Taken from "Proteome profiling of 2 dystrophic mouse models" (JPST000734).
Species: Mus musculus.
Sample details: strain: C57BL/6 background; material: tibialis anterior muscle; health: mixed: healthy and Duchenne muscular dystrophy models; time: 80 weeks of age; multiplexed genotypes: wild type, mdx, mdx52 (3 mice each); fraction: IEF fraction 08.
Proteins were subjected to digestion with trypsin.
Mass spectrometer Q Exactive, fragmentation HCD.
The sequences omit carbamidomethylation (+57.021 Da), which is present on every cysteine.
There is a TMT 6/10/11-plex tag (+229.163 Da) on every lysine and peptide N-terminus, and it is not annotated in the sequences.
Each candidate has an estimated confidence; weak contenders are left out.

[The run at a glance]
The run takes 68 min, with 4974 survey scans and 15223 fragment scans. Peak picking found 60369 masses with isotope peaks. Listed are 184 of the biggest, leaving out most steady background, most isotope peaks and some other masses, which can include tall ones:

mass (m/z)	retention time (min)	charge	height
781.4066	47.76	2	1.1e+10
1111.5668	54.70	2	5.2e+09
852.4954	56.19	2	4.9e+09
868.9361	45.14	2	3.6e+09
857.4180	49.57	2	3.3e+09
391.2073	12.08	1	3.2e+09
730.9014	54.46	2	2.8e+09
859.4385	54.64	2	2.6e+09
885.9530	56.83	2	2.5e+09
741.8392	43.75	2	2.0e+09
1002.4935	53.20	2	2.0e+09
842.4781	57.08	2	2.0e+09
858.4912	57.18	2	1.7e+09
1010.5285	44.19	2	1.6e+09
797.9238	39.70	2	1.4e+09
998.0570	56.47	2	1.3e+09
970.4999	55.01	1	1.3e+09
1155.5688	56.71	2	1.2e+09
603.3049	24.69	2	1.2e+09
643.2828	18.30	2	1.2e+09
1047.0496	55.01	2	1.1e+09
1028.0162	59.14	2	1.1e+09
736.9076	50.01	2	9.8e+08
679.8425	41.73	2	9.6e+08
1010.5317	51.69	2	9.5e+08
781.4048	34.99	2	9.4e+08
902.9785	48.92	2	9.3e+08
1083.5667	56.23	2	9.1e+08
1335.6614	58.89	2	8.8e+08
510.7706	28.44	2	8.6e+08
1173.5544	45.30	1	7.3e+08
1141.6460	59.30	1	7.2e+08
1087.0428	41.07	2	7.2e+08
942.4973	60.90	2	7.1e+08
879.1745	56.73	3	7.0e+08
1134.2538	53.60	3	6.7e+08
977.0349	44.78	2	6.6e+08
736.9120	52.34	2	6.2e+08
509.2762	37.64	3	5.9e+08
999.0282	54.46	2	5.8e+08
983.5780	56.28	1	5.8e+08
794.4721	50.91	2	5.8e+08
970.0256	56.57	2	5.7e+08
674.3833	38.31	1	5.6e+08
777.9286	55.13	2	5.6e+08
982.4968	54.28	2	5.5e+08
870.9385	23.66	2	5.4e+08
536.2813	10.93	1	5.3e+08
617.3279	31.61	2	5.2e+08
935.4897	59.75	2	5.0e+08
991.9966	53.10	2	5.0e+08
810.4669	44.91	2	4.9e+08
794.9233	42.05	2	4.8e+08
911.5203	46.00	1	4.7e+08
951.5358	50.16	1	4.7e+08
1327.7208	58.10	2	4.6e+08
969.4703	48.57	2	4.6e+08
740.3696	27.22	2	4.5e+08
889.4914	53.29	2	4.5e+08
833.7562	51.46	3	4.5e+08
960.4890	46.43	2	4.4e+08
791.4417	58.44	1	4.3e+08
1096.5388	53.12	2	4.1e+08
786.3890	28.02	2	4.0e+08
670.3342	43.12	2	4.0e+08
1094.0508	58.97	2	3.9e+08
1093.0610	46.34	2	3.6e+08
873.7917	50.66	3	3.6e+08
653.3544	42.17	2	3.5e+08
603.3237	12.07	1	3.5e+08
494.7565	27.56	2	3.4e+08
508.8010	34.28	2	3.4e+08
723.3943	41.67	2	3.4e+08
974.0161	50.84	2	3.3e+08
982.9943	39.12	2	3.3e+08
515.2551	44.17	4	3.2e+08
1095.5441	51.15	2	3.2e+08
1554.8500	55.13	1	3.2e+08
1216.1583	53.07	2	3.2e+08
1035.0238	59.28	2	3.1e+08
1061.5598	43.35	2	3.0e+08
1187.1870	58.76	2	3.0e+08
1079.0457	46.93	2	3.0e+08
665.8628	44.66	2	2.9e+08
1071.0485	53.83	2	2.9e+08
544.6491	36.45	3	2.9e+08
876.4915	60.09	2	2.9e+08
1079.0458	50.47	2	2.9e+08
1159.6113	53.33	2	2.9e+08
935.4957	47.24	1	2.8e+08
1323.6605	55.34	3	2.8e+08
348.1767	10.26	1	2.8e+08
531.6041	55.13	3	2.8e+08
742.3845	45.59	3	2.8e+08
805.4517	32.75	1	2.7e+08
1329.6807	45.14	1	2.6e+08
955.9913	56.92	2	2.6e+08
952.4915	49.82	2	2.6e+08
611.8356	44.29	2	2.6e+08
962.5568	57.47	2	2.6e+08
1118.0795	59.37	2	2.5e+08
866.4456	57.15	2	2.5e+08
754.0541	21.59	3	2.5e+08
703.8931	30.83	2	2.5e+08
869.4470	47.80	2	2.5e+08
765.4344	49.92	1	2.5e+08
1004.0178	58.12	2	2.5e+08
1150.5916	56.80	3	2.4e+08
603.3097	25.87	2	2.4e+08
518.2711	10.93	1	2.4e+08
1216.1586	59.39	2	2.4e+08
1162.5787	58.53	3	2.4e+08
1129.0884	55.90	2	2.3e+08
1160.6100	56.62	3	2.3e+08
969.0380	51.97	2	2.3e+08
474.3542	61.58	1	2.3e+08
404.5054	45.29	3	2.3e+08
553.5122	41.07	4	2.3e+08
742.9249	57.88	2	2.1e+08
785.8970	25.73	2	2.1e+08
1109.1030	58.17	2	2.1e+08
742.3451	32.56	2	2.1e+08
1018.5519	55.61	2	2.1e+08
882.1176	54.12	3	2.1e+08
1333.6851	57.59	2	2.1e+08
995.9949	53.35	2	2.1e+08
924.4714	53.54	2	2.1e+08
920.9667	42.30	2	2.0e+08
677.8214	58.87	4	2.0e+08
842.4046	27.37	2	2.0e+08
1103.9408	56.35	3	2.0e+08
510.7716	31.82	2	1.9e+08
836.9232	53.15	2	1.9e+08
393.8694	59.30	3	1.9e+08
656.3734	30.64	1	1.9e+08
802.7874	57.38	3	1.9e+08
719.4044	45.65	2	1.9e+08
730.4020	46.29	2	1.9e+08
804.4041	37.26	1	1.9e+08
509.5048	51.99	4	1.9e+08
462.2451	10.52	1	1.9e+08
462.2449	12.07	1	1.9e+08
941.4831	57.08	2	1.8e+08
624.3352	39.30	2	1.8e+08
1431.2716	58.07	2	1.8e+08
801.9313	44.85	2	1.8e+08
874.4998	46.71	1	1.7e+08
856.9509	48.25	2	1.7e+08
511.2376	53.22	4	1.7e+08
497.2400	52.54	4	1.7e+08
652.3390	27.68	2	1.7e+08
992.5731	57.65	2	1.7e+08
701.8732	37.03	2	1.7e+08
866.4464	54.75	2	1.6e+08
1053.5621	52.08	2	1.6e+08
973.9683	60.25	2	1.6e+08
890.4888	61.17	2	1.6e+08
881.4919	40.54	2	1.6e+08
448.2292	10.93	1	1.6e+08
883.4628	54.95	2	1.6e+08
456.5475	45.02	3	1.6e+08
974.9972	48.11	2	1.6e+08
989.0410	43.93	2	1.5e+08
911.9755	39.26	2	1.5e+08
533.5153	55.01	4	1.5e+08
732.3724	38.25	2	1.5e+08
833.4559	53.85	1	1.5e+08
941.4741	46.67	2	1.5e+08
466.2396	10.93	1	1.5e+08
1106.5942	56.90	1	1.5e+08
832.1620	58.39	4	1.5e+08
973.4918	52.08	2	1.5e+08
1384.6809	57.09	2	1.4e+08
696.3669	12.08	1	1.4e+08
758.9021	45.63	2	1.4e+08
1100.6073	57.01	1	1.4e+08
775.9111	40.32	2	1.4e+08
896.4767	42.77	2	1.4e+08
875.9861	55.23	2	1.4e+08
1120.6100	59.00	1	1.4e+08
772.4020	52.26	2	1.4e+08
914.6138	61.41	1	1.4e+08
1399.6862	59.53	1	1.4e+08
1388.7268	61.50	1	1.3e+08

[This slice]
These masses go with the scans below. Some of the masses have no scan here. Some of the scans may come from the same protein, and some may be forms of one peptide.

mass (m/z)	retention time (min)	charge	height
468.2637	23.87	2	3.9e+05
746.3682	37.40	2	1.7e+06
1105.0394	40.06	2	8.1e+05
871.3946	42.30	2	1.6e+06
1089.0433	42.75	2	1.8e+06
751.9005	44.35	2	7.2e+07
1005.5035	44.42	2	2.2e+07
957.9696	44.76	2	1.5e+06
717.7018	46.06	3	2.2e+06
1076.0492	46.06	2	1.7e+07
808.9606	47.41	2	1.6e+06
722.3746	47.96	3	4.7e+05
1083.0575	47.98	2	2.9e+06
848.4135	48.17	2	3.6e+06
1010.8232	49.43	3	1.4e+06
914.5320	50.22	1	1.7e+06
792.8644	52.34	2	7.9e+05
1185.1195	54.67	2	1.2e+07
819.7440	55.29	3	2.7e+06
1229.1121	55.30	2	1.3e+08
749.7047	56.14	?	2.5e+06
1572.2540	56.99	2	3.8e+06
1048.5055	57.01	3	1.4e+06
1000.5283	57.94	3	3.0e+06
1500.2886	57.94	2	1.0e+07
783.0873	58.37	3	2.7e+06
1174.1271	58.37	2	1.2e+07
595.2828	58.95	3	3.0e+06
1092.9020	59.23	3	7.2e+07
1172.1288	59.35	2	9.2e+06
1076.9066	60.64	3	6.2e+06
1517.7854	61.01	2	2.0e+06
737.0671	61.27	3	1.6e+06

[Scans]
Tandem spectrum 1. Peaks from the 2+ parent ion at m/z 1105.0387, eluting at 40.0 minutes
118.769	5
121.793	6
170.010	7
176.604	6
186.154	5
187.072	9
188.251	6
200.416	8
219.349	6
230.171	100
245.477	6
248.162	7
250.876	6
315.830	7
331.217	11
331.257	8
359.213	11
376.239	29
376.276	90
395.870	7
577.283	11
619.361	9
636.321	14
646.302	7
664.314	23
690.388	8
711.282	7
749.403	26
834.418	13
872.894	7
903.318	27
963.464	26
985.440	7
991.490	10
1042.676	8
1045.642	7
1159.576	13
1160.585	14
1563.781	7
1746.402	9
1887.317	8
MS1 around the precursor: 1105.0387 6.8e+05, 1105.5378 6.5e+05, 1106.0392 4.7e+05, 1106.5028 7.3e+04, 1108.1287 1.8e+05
Rank 1: EW(+31.99)SLGESPAGGEEQDK - 90%
From: Myosin-binding protein C, slow-type (Mybpc1, Q6P6L5)
Ions assigned:
| m/z | ion |
|---|---|
| 230.171 | whole tag |
| 331.217 | a(1) |
| 359.213 | b(1) |
| 376.276 | y(1) |
| 577.283 | b(2) |
| 619.361 | y(3) |
| 636.321 | a(3) |
| 646.302 | b(3)-H2O |
| 664.314 | b(3) |
| 834.418 | b(5) |
| 963.464 | b(6) |
| 991.490 | y(7) |
| 1159.576 | y(9) |
| 1160.585 | y(9) M+1 |

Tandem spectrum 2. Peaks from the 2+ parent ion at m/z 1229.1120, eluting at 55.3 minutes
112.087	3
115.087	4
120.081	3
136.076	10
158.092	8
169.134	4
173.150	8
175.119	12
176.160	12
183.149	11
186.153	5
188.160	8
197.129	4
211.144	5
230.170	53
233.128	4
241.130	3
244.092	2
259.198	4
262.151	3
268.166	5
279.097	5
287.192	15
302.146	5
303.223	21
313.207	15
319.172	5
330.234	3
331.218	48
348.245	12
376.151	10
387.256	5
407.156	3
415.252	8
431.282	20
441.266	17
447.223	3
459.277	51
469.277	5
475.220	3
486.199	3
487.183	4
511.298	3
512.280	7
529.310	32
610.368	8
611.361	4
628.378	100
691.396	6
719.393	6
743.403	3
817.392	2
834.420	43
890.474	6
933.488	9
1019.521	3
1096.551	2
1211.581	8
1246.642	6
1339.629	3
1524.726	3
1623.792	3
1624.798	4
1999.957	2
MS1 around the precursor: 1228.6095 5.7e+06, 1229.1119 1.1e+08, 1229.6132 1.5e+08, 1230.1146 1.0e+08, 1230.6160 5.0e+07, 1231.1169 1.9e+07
Rank 1: TQPYDVYDQVEFDVPIGSR - 99%
From: NADH dehydrogenase [ubiquinone] iron-sulfur protein 2, mitochondrial (Ndufs2, Q91WD5)
Ions assigned:
| m/z | ion |
|---|---|
| 112.087 | immonium R-NH3 |
| 120.081 | immonium F |
| 136.076 | immonium Y |
| 158.092 | y(1)-NH3 |
| 169.134 | VP-CO internal |
| 175.119 | y(1) |
| 183.149 | PI-CO internal |
| 197.129 | VP internal |
| 211.144 | PI internal |
| 230.170 | whole tag |
| 244.092 | DQ internal |
| 262.151 | y(2) |
| 268.166 | PIG internal |
| 279.097 | YD internal |
| 302.146 | y(3)-NH3 |
| 303.223 | a(1) |
| 319.172 | y(3) |
| 331.218 | b(1) |
| 376.151 | PYD internal |
| 407.156 | YDQ internal |
| 431.282 | a(2) |
| 441.266 | b(2)-H2O |
| 459.277 | b(2) |
| 475.220 | PYDV internal |
| 511.298 | y(5)-H2O |
| 512.280 | y(5)-NH3 |
| 529.310 | y(5) |
| 610.368 | y(6)-H2O |
| 628.378 | y(6) |
| 691.396 | a(4) |
| 719.393 | b(4) |
| 743.403 | y(7) |
| 817.392 | b(5)-NH3 |
| 834.420 | b(5) |
| 890.474 | y(8) |
| 933.488 | b(6) |
| 1019.521 | y(9) |
| 1096.551 | b(7) |
| 1211.581 | b(8) |
| 1246.642 | y(11) |
| 1339.629 | b(9) |
| 1524.726 | y(13) |
| 1623.792 | y(14) |
| 1624.798 | y(14) M+1 |

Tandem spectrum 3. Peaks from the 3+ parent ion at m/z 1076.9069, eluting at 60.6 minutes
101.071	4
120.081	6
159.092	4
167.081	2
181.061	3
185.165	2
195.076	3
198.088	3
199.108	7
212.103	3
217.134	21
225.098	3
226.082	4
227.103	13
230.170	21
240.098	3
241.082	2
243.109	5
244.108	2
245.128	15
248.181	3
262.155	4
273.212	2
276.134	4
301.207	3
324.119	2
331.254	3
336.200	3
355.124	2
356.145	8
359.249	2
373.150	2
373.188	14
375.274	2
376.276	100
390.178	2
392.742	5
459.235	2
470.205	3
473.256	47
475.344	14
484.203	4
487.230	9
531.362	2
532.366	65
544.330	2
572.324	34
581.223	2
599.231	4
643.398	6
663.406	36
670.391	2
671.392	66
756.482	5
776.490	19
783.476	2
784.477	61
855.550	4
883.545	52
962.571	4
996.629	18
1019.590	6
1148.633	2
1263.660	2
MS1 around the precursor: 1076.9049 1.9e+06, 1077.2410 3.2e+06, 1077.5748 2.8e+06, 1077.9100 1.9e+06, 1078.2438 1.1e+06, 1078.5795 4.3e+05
Rank 1: AGDVVLVIPFQNPEEQDEGWLMGVK - 99%
From: Myc box-dependent-interacting protein 1 (Bin1, O08539)
Ions assigned:
| m/z | ion |
|---|---|
| 101.071 | immonium Q |
| 120.081 | immonium F |
| 159.092 | immonium W |
| 199.108 | PE-CO internal |
| 212.103 | NP internal |
| 217.134 | PF-CO internal |
| 227.103 | PE internal |
| 230.170 | whole tag |
| 243.109 | QN internal |
| 244.108 | GW internal |
| 245.128 | PF internal |
| 273.212 | a(1) |
| 276.134 | FQ internal |
| 301.207 | b(1) |
| 356.145 | PEE internal |
| 359.249 | y(1)-NH3 |
| 373.150 | EGW internal |
| 373.188 | PFQ internal |
| 376.276 | y(1) |
| 390.178 | FQN internal |
| 473.256 | b(3) |
| 475.344 | y(2) |
| 484.203 | PEEQ internal |
| 487.230 | PFQN internal |
| 532.366 | y(3) |
| 544.330 | a(4) |
| 572.324 | b(4) |
| 599.231 | PEEQD internal |
| 643.398 | a(5) |
| 663.406 | y(4) |
| 671.392 | b(5) |
| 756.482 | a(6) |
| 776.490 | y(5) |
| 784.477 | b(6) |
| 855.550 | a(7) |
| 883.545 | b(7) |
| 962.571 | y(6) |
| 996.629 | b(8) |
| 1019.590 | y(7) |
| 1148.633 | y(8) |
| 1263.660 | y(9) |

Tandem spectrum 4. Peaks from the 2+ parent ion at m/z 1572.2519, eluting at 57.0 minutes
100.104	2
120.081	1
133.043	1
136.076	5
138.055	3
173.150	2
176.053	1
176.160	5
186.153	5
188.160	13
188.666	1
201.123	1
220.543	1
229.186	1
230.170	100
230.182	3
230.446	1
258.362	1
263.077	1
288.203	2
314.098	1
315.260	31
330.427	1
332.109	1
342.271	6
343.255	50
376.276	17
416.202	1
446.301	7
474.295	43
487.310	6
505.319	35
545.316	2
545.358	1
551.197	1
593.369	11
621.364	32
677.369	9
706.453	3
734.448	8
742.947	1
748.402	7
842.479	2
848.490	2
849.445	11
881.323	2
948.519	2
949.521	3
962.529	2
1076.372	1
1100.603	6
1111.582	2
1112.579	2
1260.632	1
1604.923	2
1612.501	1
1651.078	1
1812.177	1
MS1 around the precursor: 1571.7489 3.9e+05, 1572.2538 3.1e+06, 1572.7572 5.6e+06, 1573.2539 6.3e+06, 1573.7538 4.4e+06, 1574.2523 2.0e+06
Rank 1: IMFINNCSLTDDSEYYVTAGDEK - 99%
From: Myosin-binding protein C, slow-type (Mybpc1, Q6P6L5)
Ions assigned:
| m/z | ion |
|---|---|
| 120.081 | immonium F |
| 133.043 | immonium C(cam) |
| 136.076 | immonium Y |
| 201.123 | SL internal |
| 230.170 | whole tag |
| 314.098 | TDD-H2O internal |
| 315.260 | a(1) |
| 332.109 | TDD internal |
| 343.255 | b(1) |
| 376.276 | y(1) |
| 446.301 | a(2) |
| 474.295 | b(2) |
| 487.310 | y(2)-H2O |
| 505.319 | y(2) |
| 593.369 | a(3) |
| 621.364 | b(3) |
| 677.369 | y(4) |
| 706.453 | a(4) |
| 734.448 | b(4) |
| 748.402 | y(5) |
| 848.490 | b(5) |
| 849.445 | y(6) |
| 948.519 | y(7) |
| 949.521 | y(7) M+1 |
| 962.529 | b(6) |
| 1111.582 | y(8) |
| 1112.579 | y(8) M+1 |

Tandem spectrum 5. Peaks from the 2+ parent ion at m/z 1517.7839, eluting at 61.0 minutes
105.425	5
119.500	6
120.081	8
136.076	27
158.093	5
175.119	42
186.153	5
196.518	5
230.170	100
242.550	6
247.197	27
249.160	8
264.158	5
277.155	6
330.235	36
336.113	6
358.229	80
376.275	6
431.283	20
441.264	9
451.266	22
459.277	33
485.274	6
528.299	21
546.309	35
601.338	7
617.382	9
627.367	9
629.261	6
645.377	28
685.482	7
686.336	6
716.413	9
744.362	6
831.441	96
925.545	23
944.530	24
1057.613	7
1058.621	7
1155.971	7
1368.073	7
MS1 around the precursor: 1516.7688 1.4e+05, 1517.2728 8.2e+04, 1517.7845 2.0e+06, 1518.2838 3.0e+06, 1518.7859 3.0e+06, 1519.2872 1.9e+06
Rank 1: QTSVADLLASFNDQSTSDYLVVYLR - 90%
From: Ubiquitin thioesterase OTUB1 (Otub1, Q7TQI3)
Ions assigned:
| m/z | ion |
|---|---|
| 120.081 | immonium F |
| 136.076 | immonium Y |
| 158.093 | y(1)-NH3 |
| 175.119 | y(1) |
| 230.170 | whole tag |
| 249.160 | YL-CO internal |
| 277.155 | YL internal |
| 330.235 | a(1) |
| 358.229 | b(1) |
| 431.283 | a(2) |
| 441.264 | b(2)-H2O |
| 451.266 | y(3) |
| 459.277 | b(2) |
| 528.299 | b(3)-H2O |
| 546.309 | b(3) |
| 617.382 | a(4) |
| 627.367 | b(4)-H2O |
| 645.377 | b(4) |
| 716.413 | b(5) |
| 831.441 | b(6) |
| 925.545 | y(7) |
| 944.530 | b(7) |
| 1057.613 | b(8) |
| 1058.621 | b(8) M+1 |

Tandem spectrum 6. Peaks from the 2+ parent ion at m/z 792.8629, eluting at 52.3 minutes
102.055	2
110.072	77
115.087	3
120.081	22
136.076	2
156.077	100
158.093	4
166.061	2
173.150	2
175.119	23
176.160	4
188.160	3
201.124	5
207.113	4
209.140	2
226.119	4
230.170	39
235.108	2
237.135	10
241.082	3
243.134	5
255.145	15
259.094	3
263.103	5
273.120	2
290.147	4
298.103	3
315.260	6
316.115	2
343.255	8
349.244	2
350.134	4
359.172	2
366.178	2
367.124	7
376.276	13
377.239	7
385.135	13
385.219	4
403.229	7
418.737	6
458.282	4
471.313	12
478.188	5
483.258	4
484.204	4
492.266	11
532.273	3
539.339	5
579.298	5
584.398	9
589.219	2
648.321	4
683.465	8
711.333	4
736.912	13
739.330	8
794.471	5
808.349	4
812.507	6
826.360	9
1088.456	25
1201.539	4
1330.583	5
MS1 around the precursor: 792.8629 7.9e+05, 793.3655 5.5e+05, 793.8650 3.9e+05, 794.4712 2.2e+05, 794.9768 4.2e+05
Rank 1: FDSCSFDLEVH - 99%
From: Myosin-binding protein C, slow-type (Mybpc1, Q6P6L5)
Ions assigned:
| m/z | ion |
|---|---|
| 102.055 | immonium E |
| 110.072 | immonium H |
| 120.081 | immonium F |
| 156.077 | y(1) |
| 207.113 | SF-CO internal |
| 230.170 | whole tag |
| 235.108 | SF internal |
| 237.135 | y(2)-H2O |
| 243.134 | LE internal |
| 255.145 | y(2) |
| 263.103 | FD internal |
| 349.244 | a(1) |
| 350.134 | SFD internal |
| 366.178 | y(3)-H2O |
| 377.239 | b(1) |
| 492.266 | b(2) |
| 579.298 | b(3) |
| 711.333 | a(4) |
| 739.330 | b(4) |
| 808.349 | b(5)-H2O |
| 826.360 | b(5) |
| 1088.456 | b(7) |
| 1201.539 | b(8) |
| 1330.583 | b(9) |

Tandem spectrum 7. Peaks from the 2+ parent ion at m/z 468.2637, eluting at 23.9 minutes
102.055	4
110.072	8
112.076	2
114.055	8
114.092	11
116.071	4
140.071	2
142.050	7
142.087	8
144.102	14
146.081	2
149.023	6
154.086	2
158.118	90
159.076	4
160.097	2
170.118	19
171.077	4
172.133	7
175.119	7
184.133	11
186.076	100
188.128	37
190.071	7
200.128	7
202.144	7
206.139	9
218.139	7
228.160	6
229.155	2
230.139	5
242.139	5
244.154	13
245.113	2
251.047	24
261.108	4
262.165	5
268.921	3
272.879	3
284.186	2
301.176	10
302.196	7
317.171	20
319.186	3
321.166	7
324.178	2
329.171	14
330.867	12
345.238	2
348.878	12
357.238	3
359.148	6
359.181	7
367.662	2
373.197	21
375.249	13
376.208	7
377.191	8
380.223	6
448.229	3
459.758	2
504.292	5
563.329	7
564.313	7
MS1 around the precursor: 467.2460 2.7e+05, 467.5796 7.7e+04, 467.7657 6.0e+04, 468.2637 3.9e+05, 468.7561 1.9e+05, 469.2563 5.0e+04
Rank 1: unidentified

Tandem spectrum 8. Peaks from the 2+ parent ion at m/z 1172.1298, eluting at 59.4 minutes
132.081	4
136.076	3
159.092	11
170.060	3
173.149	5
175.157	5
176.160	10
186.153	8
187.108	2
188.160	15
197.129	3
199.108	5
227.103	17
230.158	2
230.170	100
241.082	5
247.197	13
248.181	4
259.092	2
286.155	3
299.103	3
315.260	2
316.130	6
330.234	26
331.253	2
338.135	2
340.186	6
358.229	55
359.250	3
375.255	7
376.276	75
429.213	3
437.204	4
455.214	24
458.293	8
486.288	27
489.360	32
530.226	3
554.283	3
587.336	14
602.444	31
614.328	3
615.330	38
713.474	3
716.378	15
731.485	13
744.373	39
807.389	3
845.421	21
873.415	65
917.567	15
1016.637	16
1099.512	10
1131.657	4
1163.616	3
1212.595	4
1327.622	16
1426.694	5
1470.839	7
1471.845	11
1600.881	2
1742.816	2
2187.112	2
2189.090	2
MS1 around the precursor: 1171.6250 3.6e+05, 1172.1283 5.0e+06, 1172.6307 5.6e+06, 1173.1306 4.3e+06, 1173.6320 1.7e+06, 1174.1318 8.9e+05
Rank 1: QQEEEPEIDVWELLK - 99%
From: Myosin-binding protein C, slow-type (Mybpc1, Q6P6L5)
Ions assigned:
| m/z | ion |
|---|---|
| 159.092 | immonium W |
| 199.108 | EP-CO internal |
| 227.103 | EP internal |
| 230.170 | whole tag |
| 241.082 | EE-H2O internal |
| 259.092 | EE internal |
| 286.155 | VW internal |
| 316.130 | WE internal |
| 330.234 | a(1) |
| 340.186 | PEI internal |
| 358.229 | b(1) |
| 359.250 | y(1)-NH3 |
| 376.276 | y(1) |
| 429.213 | WEL internal |
| 455.214 | PEID internal |
| 458.293 | a(2) |
| 486.288 | b(2) |
| 489.360 | y(2) |
| 530.226 | DVWE internal |
| 554.283 | PEIDV internal |
| 587.336 | a(3) |
| 602.444 | y(3) |
| 615.330 | b(3) |
| 713.474 | y(4)-H2O |
| 716.378 | a(4) |
| 731.485 | y(4) |
| 744.373 | b(4) |
| 845.421 | a(5) |
| 873.415 | b(5) |
| 917.567 | y(5) |
| 1016.637 | y(6) |
| 1099.512 | b(7) |
| 1131.657 | y(7) |
| 1163.616 | precursor-NH3²⁺ |
| 1212.595 | b(8) |
| 1327.622 | b(9) |
| 1426.694 | b(10) |
| 1470.839 | y(10) |
| 1471.845 | y(10) M+1 |

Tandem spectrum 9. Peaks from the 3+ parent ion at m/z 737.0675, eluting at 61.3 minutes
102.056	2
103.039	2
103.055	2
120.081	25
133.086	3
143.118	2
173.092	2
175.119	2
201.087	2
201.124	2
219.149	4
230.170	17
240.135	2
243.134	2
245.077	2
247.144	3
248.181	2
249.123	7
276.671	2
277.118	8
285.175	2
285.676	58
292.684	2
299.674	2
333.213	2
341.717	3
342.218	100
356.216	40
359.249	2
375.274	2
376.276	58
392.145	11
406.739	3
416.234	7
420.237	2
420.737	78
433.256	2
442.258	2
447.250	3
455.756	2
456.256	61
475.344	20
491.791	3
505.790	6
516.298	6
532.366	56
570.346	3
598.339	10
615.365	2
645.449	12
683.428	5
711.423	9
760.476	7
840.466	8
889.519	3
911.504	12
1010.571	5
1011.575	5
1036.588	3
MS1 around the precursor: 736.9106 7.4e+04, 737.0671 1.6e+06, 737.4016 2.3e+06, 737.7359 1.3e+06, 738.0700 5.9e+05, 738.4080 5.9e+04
Rank 1: no reliable match

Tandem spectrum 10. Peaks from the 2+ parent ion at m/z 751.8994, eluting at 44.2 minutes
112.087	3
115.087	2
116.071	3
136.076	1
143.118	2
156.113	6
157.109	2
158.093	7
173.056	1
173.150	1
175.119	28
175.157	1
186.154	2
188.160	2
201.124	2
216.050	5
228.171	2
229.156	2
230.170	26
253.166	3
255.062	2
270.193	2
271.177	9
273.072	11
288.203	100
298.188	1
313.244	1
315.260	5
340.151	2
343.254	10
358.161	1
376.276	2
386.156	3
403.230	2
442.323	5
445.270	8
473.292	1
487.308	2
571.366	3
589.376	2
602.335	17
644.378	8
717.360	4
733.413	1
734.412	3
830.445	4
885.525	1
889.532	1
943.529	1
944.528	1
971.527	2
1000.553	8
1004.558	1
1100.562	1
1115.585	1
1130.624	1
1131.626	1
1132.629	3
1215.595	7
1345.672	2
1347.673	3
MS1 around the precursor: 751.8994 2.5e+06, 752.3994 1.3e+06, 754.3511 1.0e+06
Rank 1: HVNDLYEDLR - 90%
From: Dystonin (Dst, Q91ZU6)
Ions assigned:
| m/z | ion |
|---|---|
| 112.087 | immonium R-NH3 |
| 136.076 | immonium Y |
| 157.109 | y(1)-H2O |
| 158.093 | y(1)-NH3 |
| 175.119 | y(1) |
| 230.170 | whole tag |
| 270.193 | y(2)-H2O |
| 271.177 | y(2)-NH3 |
| 288.203 | y(2) |
| 340.151 | EDL-H2O internal |
| 358.161 | EDL internal |
| 403.230 | y(3) |
| 971.527 | b(6) |
| 1100.562 | b(7) |
| 1215.595 | b(8) |

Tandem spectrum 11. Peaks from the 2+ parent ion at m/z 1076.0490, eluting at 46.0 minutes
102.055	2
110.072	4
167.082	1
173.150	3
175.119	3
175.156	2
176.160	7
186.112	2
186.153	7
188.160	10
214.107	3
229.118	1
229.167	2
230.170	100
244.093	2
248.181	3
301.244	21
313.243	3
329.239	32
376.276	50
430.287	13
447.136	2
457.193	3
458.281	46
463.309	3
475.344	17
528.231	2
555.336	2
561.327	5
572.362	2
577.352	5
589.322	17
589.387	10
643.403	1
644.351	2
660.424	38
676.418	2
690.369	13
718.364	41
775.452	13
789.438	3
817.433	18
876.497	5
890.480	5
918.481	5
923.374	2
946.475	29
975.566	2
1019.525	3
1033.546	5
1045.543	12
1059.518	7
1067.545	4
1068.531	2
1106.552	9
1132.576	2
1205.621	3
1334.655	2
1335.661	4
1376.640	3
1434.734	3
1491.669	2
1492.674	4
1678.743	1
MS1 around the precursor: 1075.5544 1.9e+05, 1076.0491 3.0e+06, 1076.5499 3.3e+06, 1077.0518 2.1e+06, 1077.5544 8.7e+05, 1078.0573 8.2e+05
Rank 1: VEMEVEVSEDDANVK - 99%
From: Myosin-binding protein C, slow-type (Mybpc1, Q6P6L5)
Ions assigned:
| m/z | ion |
|---|---|
| 102.055 | immonium E |
| 229.118 | EV internal |
| 230.170 | whole tag |
| 301.244 | a(1) |
| 329.239 | b(1) |
| 376.276 | y(1) |
| 430.287 | a(2) |
| 447.136 | SEDD internal |
| 458.281 | b(2) |
| 475.344 | y(2) |
| 561.327 | a(3) |
| 572.362 | y(3)-NH3 |
| 589.322 | b(3) |
| 589.387 | y(3) |
| 643.403 | y(4)-NH3 |
| 660.424 | y(4) |
| 690.369 | a(4) |
| 718.364 | b(4) |
| 775.452 | y(5) |
| 789.438 | a(5) |
| 817.433 | b(5) |
| 890.480 | y(6) |
| 918.481 | a(6) |
| 946.475 | b(6) |
| 1019.525 | y(7) |
| 1045.543 | b(7) |
| 1106.552 | y(8) |
| 1132.576 | b(8) |
| 1205.621 | y(9) |
| 1334.655 | y(10) |
| 1335.661 | y(10) M+1 |
| 1376.640 | b(10) |
| 1491.669 | b(11) |

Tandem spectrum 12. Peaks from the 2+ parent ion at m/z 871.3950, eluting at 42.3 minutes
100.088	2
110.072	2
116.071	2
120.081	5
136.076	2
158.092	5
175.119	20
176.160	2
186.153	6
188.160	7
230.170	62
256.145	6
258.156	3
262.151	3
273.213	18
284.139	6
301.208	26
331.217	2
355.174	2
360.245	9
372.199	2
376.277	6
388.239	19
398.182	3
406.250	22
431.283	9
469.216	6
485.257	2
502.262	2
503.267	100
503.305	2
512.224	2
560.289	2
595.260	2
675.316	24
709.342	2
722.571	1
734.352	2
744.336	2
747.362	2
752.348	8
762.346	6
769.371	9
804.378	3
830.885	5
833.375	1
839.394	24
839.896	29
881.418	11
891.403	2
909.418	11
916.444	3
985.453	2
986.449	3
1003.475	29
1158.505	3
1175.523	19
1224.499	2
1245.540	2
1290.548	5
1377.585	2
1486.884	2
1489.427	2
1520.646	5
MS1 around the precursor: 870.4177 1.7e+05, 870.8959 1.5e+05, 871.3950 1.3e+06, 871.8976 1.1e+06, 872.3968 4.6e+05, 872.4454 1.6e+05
Rank 1: ASN(+0.98)GDSFPWNNM(+15.99)R - 60%; or ASN(+0.98)GDSFPW(+15.99)NNMR - 25%; or ASN(+0.98)GDSFP(+15.99)WNNMR - 10%
Same sequence; the site is what is uncertain.
From: Endoplasmic reticulum aminopeptidase 1 (Erap1, Q9EQH2)
Ions assigned (top candidate):
| m/z | ion |
|---|---|
| 120.081 | immonium F |
| 158.092 | y(1)-NH3 |
| 175.119 | y(1) |
| 230.170 | whole tag |
| 256.145 | PW-CO internal |
| 258.156 | y(2)-CH4SO |
| 273.213 | a(1) |
| 284.139 | PW internal |
| 301.208 | b(1) |
| 360.245 | a(2) |
| 372.199 | y(3)-CH4SO |
| 388.239 | b(2) |
| 398.182 | PWN internal |
| 485.257 | b(3)-H2O |
| 503.267 | b(3) |
| 512.224 | PWNN internal |
| 560.289 | b(4) |
| 675.316 | b(5) |
| 734.352 | a(6) |
| 744.336 | b(6)-H2O |
| 762.346 | b(6) |
| 769.371 | y(6)-CH4SO |
| 833.375 | y(6) |
| 839.394 | precursor-CH4SO²⁺ |
| 839.896 | precursor-CH4SO²⁺ M+1 |
| 881.418 | a(7) |
| 891.403 | b(7)-H2O |
| 909.418 | b(7) |
| 916.444 | y(7)-CH4SO |
| 1003.475 | y(8)-CH4SO |
| 1175.523 | b(9)-NH3 |
| 1290.548 | y(11)-CH4SO |
| 1377.585 | y(12)-CH4SO |

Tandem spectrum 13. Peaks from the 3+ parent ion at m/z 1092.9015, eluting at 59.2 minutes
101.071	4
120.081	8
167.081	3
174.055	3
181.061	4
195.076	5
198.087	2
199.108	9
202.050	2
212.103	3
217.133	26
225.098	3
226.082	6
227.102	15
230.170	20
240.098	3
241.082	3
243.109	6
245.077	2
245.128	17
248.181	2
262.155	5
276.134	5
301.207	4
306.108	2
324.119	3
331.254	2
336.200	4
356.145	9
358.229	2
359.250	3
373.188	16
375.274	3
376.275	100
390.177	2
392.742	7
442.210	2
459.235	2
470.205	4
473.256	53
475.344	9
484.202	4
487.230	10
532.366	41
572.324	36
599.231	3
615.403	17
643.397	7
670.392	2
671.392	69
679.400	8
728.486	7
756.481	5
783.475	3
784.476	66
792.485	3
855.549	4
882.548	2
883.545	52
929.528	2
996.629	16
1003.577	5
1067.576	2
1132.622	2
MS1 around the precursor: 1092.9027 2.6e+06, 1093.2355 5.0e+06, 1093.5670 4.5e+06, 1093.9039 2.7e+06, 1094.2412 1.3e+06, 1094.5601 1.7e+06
Against scan 3, this peptide measures about 47.98 Da heavier. The peaks in common include that scan's b(4), b(5), b(6), b(7), b(8), y(1), y(2) and y(3). Moved by the same mass: that scan's y(7) to 1067.576.
Rank 1: AGDVVLVIPFQNPEEQDEGW(+31.99)LM(+15.99)GVK - 85%
From: Myc box-dependent-interacting protein 1 (Bin1, O08539)
Ions assigned:
| m/z | ion |
|---|---|
| 101.071 | immonium Q |
| 120.081 | immonium F |
| 199.108 | PE-CO internal |
| 212.103 | NP internal |
| 217.133 | PF-CO internal |
| 227.102 | PE internal |
| 230.170 | whole tag |
| 243.109 | QN internal |
| 245.077 | DE internal |
| 245.128 | PF internal |
| 276.134 | FQ internal |
| 301.207 | b(1) |
| 356.145 | PEE internal |
| 358.229 | b(2) |
| 359.250 | y(1)-NH3 |
| 373.188 | PFQ internal |
| 376.275 | y(1) |
| 390.177 | FQN internal |
| 473.256 | b(3) |
| 475.344 | y(2) |
| 484.202 | PEEQ internal |
| 487.230 | PFQN internal |
| 532.366 | y(3) |
| 572.324 | b(4) |
| 599.231 | PEEQD internal |
| 615.403 | y(4)-CH4SO |
| 643.397 | a(5) |
| 671.392 | b(5) |
| 679.400 | y(4) |
| 728.486 | y(5)-CH4SO |
| 756.481 | a(6) |
| 784.476 | b(6) |
| 792.485 | y(5) |
| 855.549 | a(7) |
| 883.545 | b(7) |
| 996.629 | b(8) |
| 1003.577 | y(7)-CH4SO |
| 1067.576 | y(7) |
| 1132.622 | y(8)-CH4SO |

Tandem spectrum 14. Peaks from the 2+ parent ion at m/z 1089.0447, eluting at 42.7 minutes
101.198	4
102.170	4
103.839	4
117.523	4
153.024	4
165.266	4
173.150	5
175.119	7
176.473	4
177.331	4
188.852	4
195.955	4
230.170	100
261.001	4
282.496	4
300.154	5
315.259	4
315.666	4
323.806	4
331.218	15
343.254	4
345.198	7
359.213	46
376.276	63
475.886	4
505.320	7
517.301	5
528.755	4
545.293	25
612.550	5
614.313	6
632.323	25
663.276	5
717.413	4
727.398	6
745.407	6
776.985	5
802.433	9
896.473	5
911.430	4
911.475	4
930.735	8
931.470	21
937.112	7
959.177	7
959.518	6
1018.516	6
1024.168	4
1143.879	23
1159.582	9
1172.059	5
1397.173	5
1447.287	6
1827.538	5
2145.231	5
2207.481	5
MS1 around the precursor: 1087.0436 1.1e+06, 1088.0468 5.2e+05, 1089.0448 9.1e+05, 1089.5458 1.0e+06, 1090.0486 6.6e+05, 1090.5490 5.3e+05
Against scan 1, this peptide measures about 31.99 Da lighter. The peaks in common include scan 1's b(1), y(1) and y(9). Shifted by that mass: scan 1's b(2) to 545.293, b(3) to 632.323, b(5) to 802.433, b(6) to 931.470.
Rank 1: EWSLGESPAGGEEQDK - 99%
From: Myosin-binding protein C, slow-type (Mybpc1, Q6P6L5)
Ions assigned:
| m/z | ion |
|---|---|
| 230.170 | whole tag |
| 300.154 | LGE internal |
| 331.218 | a(1) |
| 359.213 | b(1) |
| 376.276 | y(1) |
| 517.301 | a(2) |
| 545.293 | b(2) |
| 614.313 | b(3)-H2O |
| 632.323 | b(3) |
| 717.413 | a(4) |
| 727.398 | b(4)-H2O |
| 745.407 | b(4) |
| 802.433 | b(5) |
| 931.470 | b(6) |
| 1018.516 | b(7) |
| 1159.582 | y(9) |

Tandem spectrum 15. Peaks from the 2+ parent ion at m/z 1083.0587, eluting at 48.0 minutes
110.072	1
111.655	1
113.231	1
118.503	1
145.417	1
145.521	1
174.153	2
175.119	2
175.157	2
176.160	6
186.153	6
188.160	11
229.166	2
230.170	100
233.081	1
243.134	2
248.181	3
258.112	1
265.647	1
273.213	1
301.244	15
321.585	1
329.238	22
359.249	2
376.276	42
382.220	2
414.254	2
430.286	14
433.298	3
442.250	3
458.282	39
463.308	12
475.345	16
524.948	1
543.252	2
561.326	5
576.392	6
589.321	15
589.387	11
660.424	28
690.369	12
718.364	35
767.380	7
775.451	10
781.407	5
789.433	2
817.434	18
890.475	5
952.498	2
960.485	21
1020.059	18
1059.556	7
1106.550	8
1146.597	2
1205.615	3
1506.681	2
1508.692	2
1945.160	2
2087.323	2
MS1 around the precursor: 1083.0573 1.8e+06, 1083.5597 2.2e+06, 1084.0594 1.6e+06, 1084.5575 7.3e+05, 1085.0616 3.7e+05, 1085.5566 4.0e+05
Compared with scan 11, this peptide measures about 14.02 Da heavier. The peaks in common include scan 11's y(1), y(2), y(3), y(4), y(5), y(6), y(8) and y(9). Shifted by that mass: that scan's b(6) to 960.485, b(7) to 1059.556, b(8) to 1146.597.
Rank 1: VEMEVE(+14.02)VSEDDANVK - 90%
From: Myosin-binding protein C, slow-type (Mybpc1, Q6P6L5)
Ions assigned:
| m/z | ion |
|---|---|
| 230.170 | whole tag |
| 243.134 | VE(+14.02) internal |
| 301.244 | a(1) |
| 329.238 | b(1) |
| 359.249 | y(1)-NH3 |
| 376.276 | y(1) |
| 430.286 | a(2) |
| 458.282 | b(2) |
| 475.345 | y(2) |
| 561.326 | a(3) |
| 589.321 | b(3) |
| 589.387 | y(3) |
| 660.424 | y(4) |
| 690.369 | a(4) |
| 718.364 | b(4) |
| 775.451 | y(5) |
| 789.433 | a(5) |
| 817.434 | b(5) |
| 890.475 | y(6) |
| 960.485 | b(6) |
| 1059.556 | b(7) |
| 1106.550 | y(8) |
| 1146.597 | b(8) |
| 1205.615 | y(9) |

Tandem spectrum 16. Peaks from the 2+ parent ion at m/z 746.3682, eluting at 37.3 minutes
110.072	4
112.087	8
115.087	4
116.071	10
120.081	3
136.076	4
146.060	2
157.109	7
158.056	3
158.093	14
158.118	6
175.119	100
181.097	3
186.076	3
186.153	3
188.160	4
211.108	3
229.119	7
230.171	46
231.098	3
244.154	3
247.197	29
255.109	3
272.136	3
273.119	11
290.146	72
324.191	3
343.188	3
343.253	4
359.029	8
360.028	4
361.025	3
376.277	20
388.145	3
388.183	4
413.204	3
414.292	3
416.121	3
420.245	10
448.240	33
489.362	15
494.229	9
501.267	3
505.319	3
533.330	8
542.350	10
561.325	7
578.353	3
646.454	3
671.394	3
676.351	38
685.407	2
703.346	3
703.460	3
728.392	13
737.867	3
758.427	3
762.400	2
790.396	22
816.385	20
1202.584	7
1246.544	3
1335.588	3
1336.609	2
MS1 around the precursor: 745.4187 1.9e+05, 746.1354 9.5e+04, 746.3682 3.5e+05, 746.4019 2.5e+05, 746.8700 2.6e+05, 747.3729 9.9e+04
Rank 1: W(+31.99)IDNPTVDDR - 90%
From: Vinculin (Vcl, Q64727)
Ions assigned:
| m/z | ion |
|---|---|
| 112.087 | immonium R-NH3 |
| 157.109 | y(1)-H2O |
| 158.093 | y(1)-NH3 |
| 175.119 | y(1) |
| 229.119 | ID internal |
| 230.171 | whole tag |
| 272.136 | y(2)-H2O |
| 273.119 | y(2)-NH3 |
| 290.146 | y(2) |
| 388.145 | y(3)-NH3 |
| 413.204 | PTVD internal |
| 420.245 | a(1) |
| 448.240 | b(1) |
| 533.330 | a(2) |
| 561.325 | b(2) |
| 676.351 | b(3) |
| 762.400 | a(4) |
| 790.396 | b(4) |
| 816.385 | y(7) |
| 1202.584 | b(8) |

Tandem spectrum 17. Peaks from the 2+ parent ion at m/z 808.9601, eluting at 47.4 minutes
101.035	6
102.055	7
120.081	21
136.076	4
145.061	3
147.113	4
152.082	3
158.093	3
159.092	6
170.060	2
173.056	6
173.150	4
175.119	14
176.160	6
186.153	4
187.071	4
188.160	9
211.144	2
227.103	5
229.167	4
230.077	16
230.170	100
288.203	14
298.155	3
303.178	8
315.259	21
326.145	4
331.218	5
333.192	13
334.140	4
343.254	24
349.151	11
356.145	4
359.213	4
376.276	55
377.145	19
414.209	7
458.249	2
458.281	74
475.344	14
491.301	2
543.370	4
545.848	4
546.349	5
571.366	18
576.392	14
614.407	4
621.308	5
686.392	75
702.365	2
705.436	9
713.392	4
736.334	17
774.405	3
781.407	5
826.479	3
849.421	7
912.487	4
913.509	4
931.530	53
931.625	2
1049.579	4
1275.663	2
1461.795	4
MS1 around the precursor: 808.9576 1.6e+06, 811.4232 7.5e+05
Rank 1: IDIDPEETVK - 99%
From: UV excision repair protein RAD23 homolog B (Rad23b, P54728)
Ions assigned:
| m/z | ion |
|---|---|
| 102.055 | immonium E |
| 227.103 | PE internal |
| 230.170 | whole tag |
| 315.259 | a(1) |
| 343.254 | b(1) |
| 356.145 | PEE internal |
| 376.276 | y(1) |
| 458.281 | b(2) |
| 475.344 | y(2) |
| 543.370 | a(3) |
| 571.366 | b(3) |
| 576.392 | y(3) |
| 686.392 | b(4) |
| 705.436 | y(4) |
| 912.487 | b(6) |
| 931.530 | y(6) |

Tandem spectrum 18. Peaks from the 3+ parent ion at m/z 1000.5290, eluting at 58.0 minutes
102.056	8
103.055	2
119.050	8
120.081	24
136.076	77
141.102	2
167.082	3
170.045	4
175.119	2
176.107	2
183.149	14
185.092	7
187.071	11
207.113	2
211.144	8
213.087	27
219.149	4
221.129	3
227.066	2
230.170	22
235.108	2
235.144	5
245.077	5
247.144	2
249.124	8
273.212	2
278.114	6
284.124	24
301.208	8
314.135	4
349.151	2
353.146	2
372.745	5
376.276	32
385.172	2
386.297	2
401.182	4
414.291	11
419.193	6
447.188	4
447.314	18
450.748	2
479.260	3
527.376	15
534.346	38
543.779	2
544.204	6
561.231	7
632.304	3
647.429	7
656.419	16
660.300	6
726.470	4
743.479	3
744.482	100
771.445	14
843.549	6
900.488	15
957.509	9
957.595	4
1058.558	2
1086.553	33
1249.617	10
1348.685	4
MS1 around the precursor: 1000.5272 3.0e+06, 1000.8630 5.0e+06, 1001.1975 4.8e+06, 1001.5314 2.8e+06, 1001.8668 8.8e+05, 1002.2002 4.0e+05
Rank 1: ALIEDEGEYVFTPDAYNVPLSAK - 99%
From: Myosin-binding protein C, slow-type (Mybpc1, Q6P6L5)
Ions assigned:
| m/z | ion |
|---|---|
| 102.056 | immonium E |
| 120.081 | immonium F |
| 136.076 | immonium Y |
| 183.149 | PL-CO internal |
| 185.092 | PD-CO internal |
| 187.071 | EG internal |
| 207.113 | AY-CO internal |
| 211.144 | PL internal |
| 213.087 | PD internal |
| 219.149 | VF-CO internal |
| 221.129 | FT-CO internal |
| 227.066 | ED-H2O internal |
| 230.170 | whole tag |
| 235.108 | AY internal |
| 245.077 | ED internal |
| 247.144 | VF internal |
| 249.124 | FT internal |
| 273.212 | a(1) |
| 278.114 | YN internal |
| 284.124 | PDA internal |
| 301.208 | b(1) |
| 314.135 | TPD internal |
| 349.151 | AYN internal |
| 372.745 | y(5)²⁺ |
| 376.276 | y(1) |
| 385.172 | TPDA internal |
| 386.297 | a(2) |
| 414.291 | b(2) |
| 447.188 | PDAY internal |
| 447.314 | y(2) |
| 527.376 | b(3) |
| 534.346 | y(3) |
| 561.231 | PDAYN internal |
| 647.429 | y(4) |
| 656.419 | b(4) |
| 660.300 | PDAYNV internal |
| 726.470 | y(5)-H2O |
| 744.482 | y(5) |
| 771.445 | b(5) |
| 843.549 | y(6) |
| 900.488 | b(6) |
| 957.509 | b(7) |
| 957.595 | y(7) |
| 1058.558 | a(8) |
| 1086.553 | b(8) |
| 1249.617 | b(9) |
| 1348.685 | b(10) |

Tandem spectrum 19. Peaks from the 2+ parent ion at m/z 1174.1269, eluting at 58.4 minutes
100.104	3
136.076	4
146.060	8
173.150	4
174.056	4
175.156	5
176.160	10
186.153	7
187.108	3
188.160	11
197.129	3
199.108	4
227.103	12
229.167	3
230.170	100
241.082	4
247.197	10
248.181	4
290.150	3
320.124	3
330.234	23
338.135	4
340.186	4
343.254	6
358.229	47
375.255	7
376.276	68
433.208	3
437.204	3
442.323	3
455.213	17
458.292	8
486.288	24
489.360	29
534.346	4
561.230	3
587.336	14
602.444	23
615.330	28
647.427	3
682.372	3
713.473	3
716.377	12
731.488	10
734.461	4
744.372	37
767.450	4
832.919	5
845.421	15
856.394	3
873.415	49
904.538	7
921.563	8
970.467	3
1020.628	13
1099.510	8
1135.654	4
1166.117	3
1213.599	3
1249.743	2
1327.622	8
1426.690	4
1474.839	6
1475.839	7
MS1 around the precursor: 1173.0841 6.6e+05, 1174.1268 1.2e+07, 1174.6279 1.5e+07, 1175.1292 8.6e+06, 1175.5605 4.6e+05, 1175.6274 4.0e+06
Compared with scan 8, this peptide measures about 3.99 Da heavier. The peaks in common include scan 8's b(5), b(7), b(9), b(10), y(1), y(2), y(3) and y(4). Shifted by that mass: scan 8's y(5) to 921.563, y(6) to 1020.628, y(7) to 1135.654, y(10) to 1474.839.
Rank 1: QQEEEPEIDVW(+3.99)ELLK - 90%
From: Myosin-binding protein C, slow-type (Mybpc1, Q6P6L5)
Ions assigned:
| m/z | ion |
|---|---|
| 199.108 | EP-CO internal |
| 227.103 | EP internal |
| 230.170 | whole tag |
| 290.150 | VW(+3.99) internal |
| 320.124 | W(+3.99)E internal |
| 330.234 | a(1) |
| 340.186 | PEI internal |
| 358.229 | b(1) |
| 376.276 | y(1) |
| 433.208 | W(+3.99)EL internal |
| 455.213 | PEID internal |
| 458.292 | a(2) |
| 486.288 | b(2) |
| 489.360 | y(2) |
| 587.336 | a(3) |
| 602.444 | y(3) |
| 615.330 | b(3) |
| 713.473 | y(4)-H2O |
| 716.377 | a(4) |
| 731.488 | y(4) |
| 744.372 | b(4) |
| 845.421 | a(5) |
| 856.394 | b(5)-NH3 |
| 873.415 | b(5) |
| 904.538 | y(5)-NH3 |
| 921.563 | y(5) |
| 970.467 | b(6) |
| 1020.628 | y(6) |
| 1099.510 | b(7) |
| 1135.654 | y(7) |
| 1327.622 | b(9) |
| 1426.690 | b(10) |
| 1474.839 | y(10) |
| 1475.839 | y(10) M+1 |

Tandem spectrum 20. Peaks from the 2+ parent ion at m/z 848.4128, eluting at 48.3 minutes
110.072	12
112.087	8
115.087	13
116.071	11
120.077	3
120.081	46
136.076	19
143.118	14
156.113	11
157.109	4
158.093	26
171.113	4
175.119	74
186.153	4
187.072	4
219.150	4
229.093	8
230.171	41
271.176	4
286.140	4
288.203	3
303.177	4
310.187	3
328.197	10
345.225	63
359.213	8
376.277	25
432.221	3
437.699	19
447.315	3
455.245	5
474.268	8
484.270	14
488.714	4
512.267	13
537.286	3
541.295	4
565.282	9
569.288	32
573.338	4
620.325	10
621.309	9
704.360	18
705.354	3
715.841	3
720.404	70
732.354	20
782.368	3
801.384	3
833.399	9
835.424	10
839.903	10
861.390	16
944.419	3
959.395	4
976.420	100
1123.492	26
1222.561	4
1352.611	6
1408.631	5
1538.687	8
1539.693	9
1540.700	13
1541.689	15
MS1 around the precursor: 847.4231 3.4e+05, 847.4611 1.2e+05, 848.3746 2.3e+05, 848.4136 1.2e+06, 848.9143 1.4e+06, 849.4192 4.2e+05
Rank 1: D(-18.01)QGGYEDFVEGLR - 90%
From: Myosin light chain 1/3, skeletal muscle isoform (Myl1, P05977)
Ions assigned:
| m/z | ion |
|---|---|
| 112.087 | immonium R-NH3 |
| 120.081 | immonium F |
| 136.076 | immonium Y |
| 143.118 | GL-CO internal |
| 157.109 | y(1)-H2O |
| 158.093 | y(1)-NH3 |
| 171.113 | GL internal |
| 175.119 | y(1) |
| 187.072 | EG internal |
| 230.171 | whole tag |
| 271.176 | y(2)-NH3 |
| 286.140 | VEG internal |
| 288.203 | y(2) |
| 328.197 | y(3)-NH3 |
| 345.225 | y(3) |
| 455.245 | b(2) |
| 474.268 | y(4) |
| 484.270 | a(3) |
| 512.267 | b(3) |
| 541.295 | a(4) |
| 569.288 | b(4) |
| 573.338 | y(5) |
| 704.360 | a(5) |
| 720.404 | y(6) |
| 732.354 | b(5) |
| 833.399 | a(6) |
| 835.424 | y(7) |
| 839.903 | precursor-NH3²⁺ |
| 861.390 | b(6) |
| 959.395 | b(7)-NH3 |
| 976.420 | b(7) |
| 1123.492 | b(8) |
| 1222.561 | b(9) |
| 1352.611 | y(12)-NH3 |
| 1408.631 | b(11) |

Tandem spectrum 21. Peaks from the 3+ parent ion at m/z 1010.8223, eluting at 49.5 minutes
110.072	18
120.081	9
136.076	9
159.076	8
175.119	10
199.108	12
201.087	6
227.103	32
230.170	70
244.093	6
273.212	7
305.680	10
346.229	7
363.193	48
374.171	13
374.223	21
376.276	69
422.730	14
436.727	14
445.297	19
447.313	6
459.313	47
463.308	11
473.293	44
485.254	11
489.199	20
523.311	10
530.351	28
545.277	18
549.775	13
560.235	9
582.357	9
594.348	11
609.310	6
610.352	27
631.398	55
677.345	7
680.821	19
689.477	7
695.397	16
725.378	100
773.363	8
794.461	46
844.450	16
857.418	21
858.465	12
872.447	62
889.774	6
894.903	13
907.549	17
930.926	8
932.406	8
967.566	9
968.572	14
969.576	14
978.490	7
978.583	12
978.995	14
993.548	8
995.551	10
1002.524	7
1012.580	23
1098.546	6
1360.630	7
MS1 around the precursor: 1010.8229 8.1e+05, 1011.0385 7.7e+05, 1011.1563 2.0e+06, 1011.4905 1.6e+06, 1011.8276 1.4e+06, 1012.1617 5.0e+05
Rank 1: GSVHDFPEFDANQDAEALYTAM(+15.99)K - 99%
From: Annexin A6 (Anxa6, P14824)
Ions assigned:
| m/z | ion |
|---|---|
| 110.072 | immonium H |
| 120.081 | immonium F |
| 136.076 | immonium Y |
| 199.108 | PE-CO internal |
| 201.087 | AE internal |
| 227.103 | PE internal |
| 230.170 | whole tag |
| 244.093 | QD internal |
| 305.680 | b(4)²⁺ |
| 346.229 | a(2) |
| 363.193 | b(5)²⁺ |
| 374.171 | FPE internal |
| 374.223 | b(2) |
| 376.276 | y(1) |
| 436.727 | b(6)²⁺ |
| 445.297 | a(3) |
| 459.313 | y(2)-CH4SO |
| 473.293 | b(3) |
| 485.254 | b(7)²⁺ |
| 489.199 | DFPE internal |
| 523.311 | y(2) |
| 530.351 | y(3)-CH4SO |
| 549.775 | b(8)²⁺ |
| 560.235 | PEFDA internal |
| 582.357 | a(4) |
| 594.348 | y(3) |
| 610.352 | b(4) |
| 631.398 | y(4)-CH4SO |
| 680.821 | b(10)²⁺ |
| 695.397 | y(4) |
| 725.378 | b(5) |
| 773.363 | b(12)²⁺ |
| 794.461 | y(5)-CH4SO |
| 844.450 | a(6) |
| 858.465 | y(5) |
| 872.447 | b(6) |
| 894.903 | b(14)²⁺ |
| 907.549 | y(6)-CH4SO |
| 978.583 | y(7)-CH4SO |
| 1098.546 | b(8) |
| 1360.630 | b(10) |

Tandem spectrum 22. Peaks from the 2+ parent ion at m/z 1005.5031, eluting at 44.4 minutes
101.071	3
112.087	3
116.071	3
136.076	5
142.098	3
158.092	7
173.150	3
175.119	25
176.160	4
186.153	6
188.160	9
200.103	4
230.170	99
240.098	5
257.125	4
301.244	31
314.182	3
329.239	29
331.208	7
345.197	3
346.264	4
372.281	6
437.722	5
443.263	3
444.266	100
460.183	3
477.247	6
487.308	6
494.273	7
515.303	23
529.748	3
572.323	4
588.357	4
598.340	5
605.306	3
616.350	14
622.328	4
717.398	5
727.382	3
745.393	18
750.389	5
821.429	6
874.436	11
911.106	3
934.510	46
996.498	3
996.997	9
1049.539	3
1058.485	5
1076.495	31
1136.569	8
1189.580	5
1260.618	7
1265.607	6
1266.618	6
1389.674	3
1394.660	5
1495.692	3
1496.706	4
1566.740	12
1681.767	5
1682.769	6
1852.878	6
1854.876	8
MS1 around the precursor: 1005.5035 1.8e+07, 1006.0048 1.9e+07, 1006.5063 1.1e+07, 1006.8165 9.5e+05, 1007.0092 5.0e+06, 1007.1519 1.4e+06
Rank 1: VDATEESDLAQQYGVR - 99%
From: Protein disulfide-isomerase (P4hb, P09103)
Ions assigned:
| m/z | ion |
|---|---|
| 101.071 | immonium Q |
| 112.087 | immonium R-NH3 |
| 136.076 | immonium Y |
| 158.092 | y(1)-NH3 |
| 175.119 | y(1) |
| 200.103 | AQ internal |
| 230.170 | whole tag |
| 257.125 | QQ internal |
| 301.244 | a(1) |
| 314.182 | y(3)-NH3 |
| 329.239 | b(1) |
| 331.208 | y(3) |
| 444.266 | b(2) |
| 477.247 | y(4)-NH3 |
| 487.308 | a(3) |
| 494.273 | y(4) |
| 515.303 | b(3) |
| 588.357 | a(4) |
| 598.340 | b(4)-H2O |
| 605.306 | y(5)-NH3 |
| 616.350 | b(4) |
| 622.328 | y(5) |
| 717.398 | a(5) |
| 727.382 | b(5)-H2O |
| 745.393 | b(5) |
| 750.389 | y(6) |
| 821.429 | y(7) |
| 874.436 | b(6) |
| 934.510 | y(8) |
| 996.498 | precursor-H2O²⁺ |
| 996.997 | precursor-NH3²⁺ |
| 1049.539 | y(9) |
| 1058.485 | b(8)-H2O |
| 1076.495 | b(8) |
| 1136.569 | y(10) |
| 1189.580 | b(9) |
| 1260.618 | b(10) |
| 1265.607 | y(11) |
| 1266.618 | y(11) M+1 |
| 1394.660 | y(12) |
| 1495.692 | y(13) |
| 1496.706 | y(13) M+1 |
| 1566.740 | y(14) |
| 1681.767 | y(15) |
| 1682.769 | y(15) M+1 |

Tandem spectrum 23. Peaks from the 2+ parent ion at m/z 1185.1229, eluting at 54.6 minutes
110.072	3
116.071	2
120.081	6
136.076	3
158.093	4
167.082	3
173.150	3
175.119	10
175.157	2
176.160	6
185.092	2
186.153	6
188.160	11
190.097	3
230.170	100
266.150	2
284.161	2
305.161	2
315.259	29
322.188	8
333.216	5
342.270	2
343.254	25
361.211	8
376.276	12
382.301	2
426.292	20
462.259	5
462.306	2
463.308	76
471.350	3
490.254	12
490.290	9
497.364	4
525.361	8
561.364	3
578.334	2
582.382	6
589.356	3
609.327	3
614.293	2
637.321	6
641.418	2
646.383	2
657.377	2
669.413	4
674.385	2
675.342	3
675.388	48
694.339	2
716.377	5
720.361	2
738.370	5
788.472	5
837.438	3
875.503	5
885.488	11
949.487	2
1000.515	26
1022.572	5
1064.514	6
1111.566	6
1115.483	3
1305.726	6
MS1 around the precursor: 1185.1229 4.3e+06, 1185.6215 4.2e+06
Rank 1: IM(+15.99)VGSTDDPSVFSLPDSK - 99%
From: 5'-AMP-activated protein kinase subunit beta-2 (Prkab2, Q6PAM0)
Ions assigned:
| m/z | ion |
|---|---|
| 120.081 | immonium F |
| 167.082 | PS-H2O internal |
| 185.092 | PS internal |
| 230.170 | whole tag |
| 266.150 | PSV-H2O internal |
| 284.161 | PSV internal |
| 315.259 | a(1) |
| 343.254 | b(1) |
| 376.276 | y(1) |
| 426.292 | b(2)-CH4SO |
| 463.308 | y(2) |
| 490.290 | b(2) |
| 525.361 | b(3)-CH4SO |
| 561.364 | a(3) |
| 578.334 | y(3) |
| 582.382 | b(4)-CH4SO |
| 589.356 | b(3) |
| 646.383 | b(4) |
| 657.377 | y(4)-H2O |
| 669.413 | b(5)-CH4SO |
| 675.388 | y(4) |
| 788.472 | y(5) |
| 875.503 | y(6) |
| 885.488 | b(7)-CH4SO |
| 949.487 | b(7) |
| 1000.515 | b(8)-CH4SO |
| 1022.572 | y(7) |
| 1064.514 | b(8) |
| 1305.726 | y(10) |

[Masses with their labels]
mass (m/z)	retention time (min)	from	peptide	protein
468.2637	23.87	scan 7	unknown	-
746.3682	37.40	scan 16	W(+31.99)IDNPTVDDR	Vcl
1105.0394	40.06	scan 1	EW(+31.99)SLGESPAGGEEQDK	Mybpc1
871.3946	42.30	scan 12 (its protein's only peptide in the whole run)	ASN(+0.98)GDSFPWNNM(+15.99)R (site uncertain)	Erap1 (rests on one peptide)
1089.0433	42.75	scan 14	EWSLGESPAGGEEQDK	Mybpc1
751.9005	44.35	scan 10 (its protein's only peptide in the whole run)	HVNDLYEDLR	Dst (rests on one peptide)
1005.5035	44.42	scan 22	VDATEESDLAQQYGVR	P4hb
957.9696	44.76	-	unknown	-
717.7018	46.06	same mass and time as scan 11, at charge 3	VEMEVEVSEDDANVK	Mybpc1
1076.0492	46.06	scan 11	VEMEVEVSEDDANVK	Mybpc1
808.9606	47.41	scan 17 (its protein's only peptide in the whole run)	IDIDPEETVK	Rad23b (rests on one peptide)
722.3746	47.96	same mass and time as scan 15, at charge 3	VEMEVE(+14.02)VSEDDANVK	Mybpc1
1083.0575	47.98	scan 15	VEMEVE(+14.02)VSEDDANVK	Mybpc1
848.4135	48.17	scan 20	D(-18.01)QGGYEDFVEGLR	Myl1
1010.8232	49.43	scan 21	GSVHDFPEFDANQDAEALYTAM(+15.99)K	Anxa6
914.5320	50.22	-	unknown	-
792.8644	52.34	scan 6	FDSCSFDLEVH	Mybpc1
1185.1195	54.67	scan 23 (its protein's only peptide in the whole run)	IM(+15.99)VGSTDDPSVFSLPDSK	Prkab2 (rests on one peptide)
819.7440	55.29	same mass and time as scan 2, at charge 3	TQPYDVYDQVEFDVPIGSR	Ndufs2
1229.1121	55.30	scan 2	TQPYDVYDQVEFDVPIGSR	Ndufs2
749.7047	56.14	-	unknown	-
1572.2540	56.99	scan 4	IMFINNCSLTDDSEYYVTAGDEK	Mybpc1
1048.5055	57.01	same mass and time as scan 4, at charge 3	IMFINNCSLTDDSEYYVTAGDEK	Mybpc1
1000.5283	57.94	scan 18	ALIEDEGEYVFTPDAYNVPLSAK	Mybpc1
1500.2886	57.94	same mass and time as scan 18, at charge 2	ALIEDEGEYVFTPDAYNVPLSAK	Mybpc1
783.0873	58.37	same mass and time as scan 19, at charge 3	QQEEEPEIDVW(+3.99)ELLK	Mybpc1
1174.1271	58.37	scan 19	QQEEEPEIDVW(+3.99)ELLK	Mybpc1
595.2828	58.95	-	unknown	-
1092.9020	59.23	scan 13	AGDVVLVIPFQNPEEQDEGW(+31.99)LM(+15.99)GVK	Bin1
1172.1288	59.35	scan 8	QQEEEPEIDVWELLK	Mybpc1
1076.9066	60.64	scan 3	AGDVVLVIPFQNPEEQDEGWLMGVK	Bin1
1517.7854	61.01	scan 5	QTSVADLLASFNDQSTSDYLVVYLR	Otub1
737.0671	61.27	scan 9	unknown	-

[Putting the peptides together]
- Scans 1, 4, 6, 8, 11, 14, 15, 18 and 19: 6 peptides of Myosin-binding protein C, slow-type (Mybpc1, Q6P6L5). These scans cover residues 35-50, 151-161, 202-216, 309-331, 360-374 and 494-516 of its 1124 residues.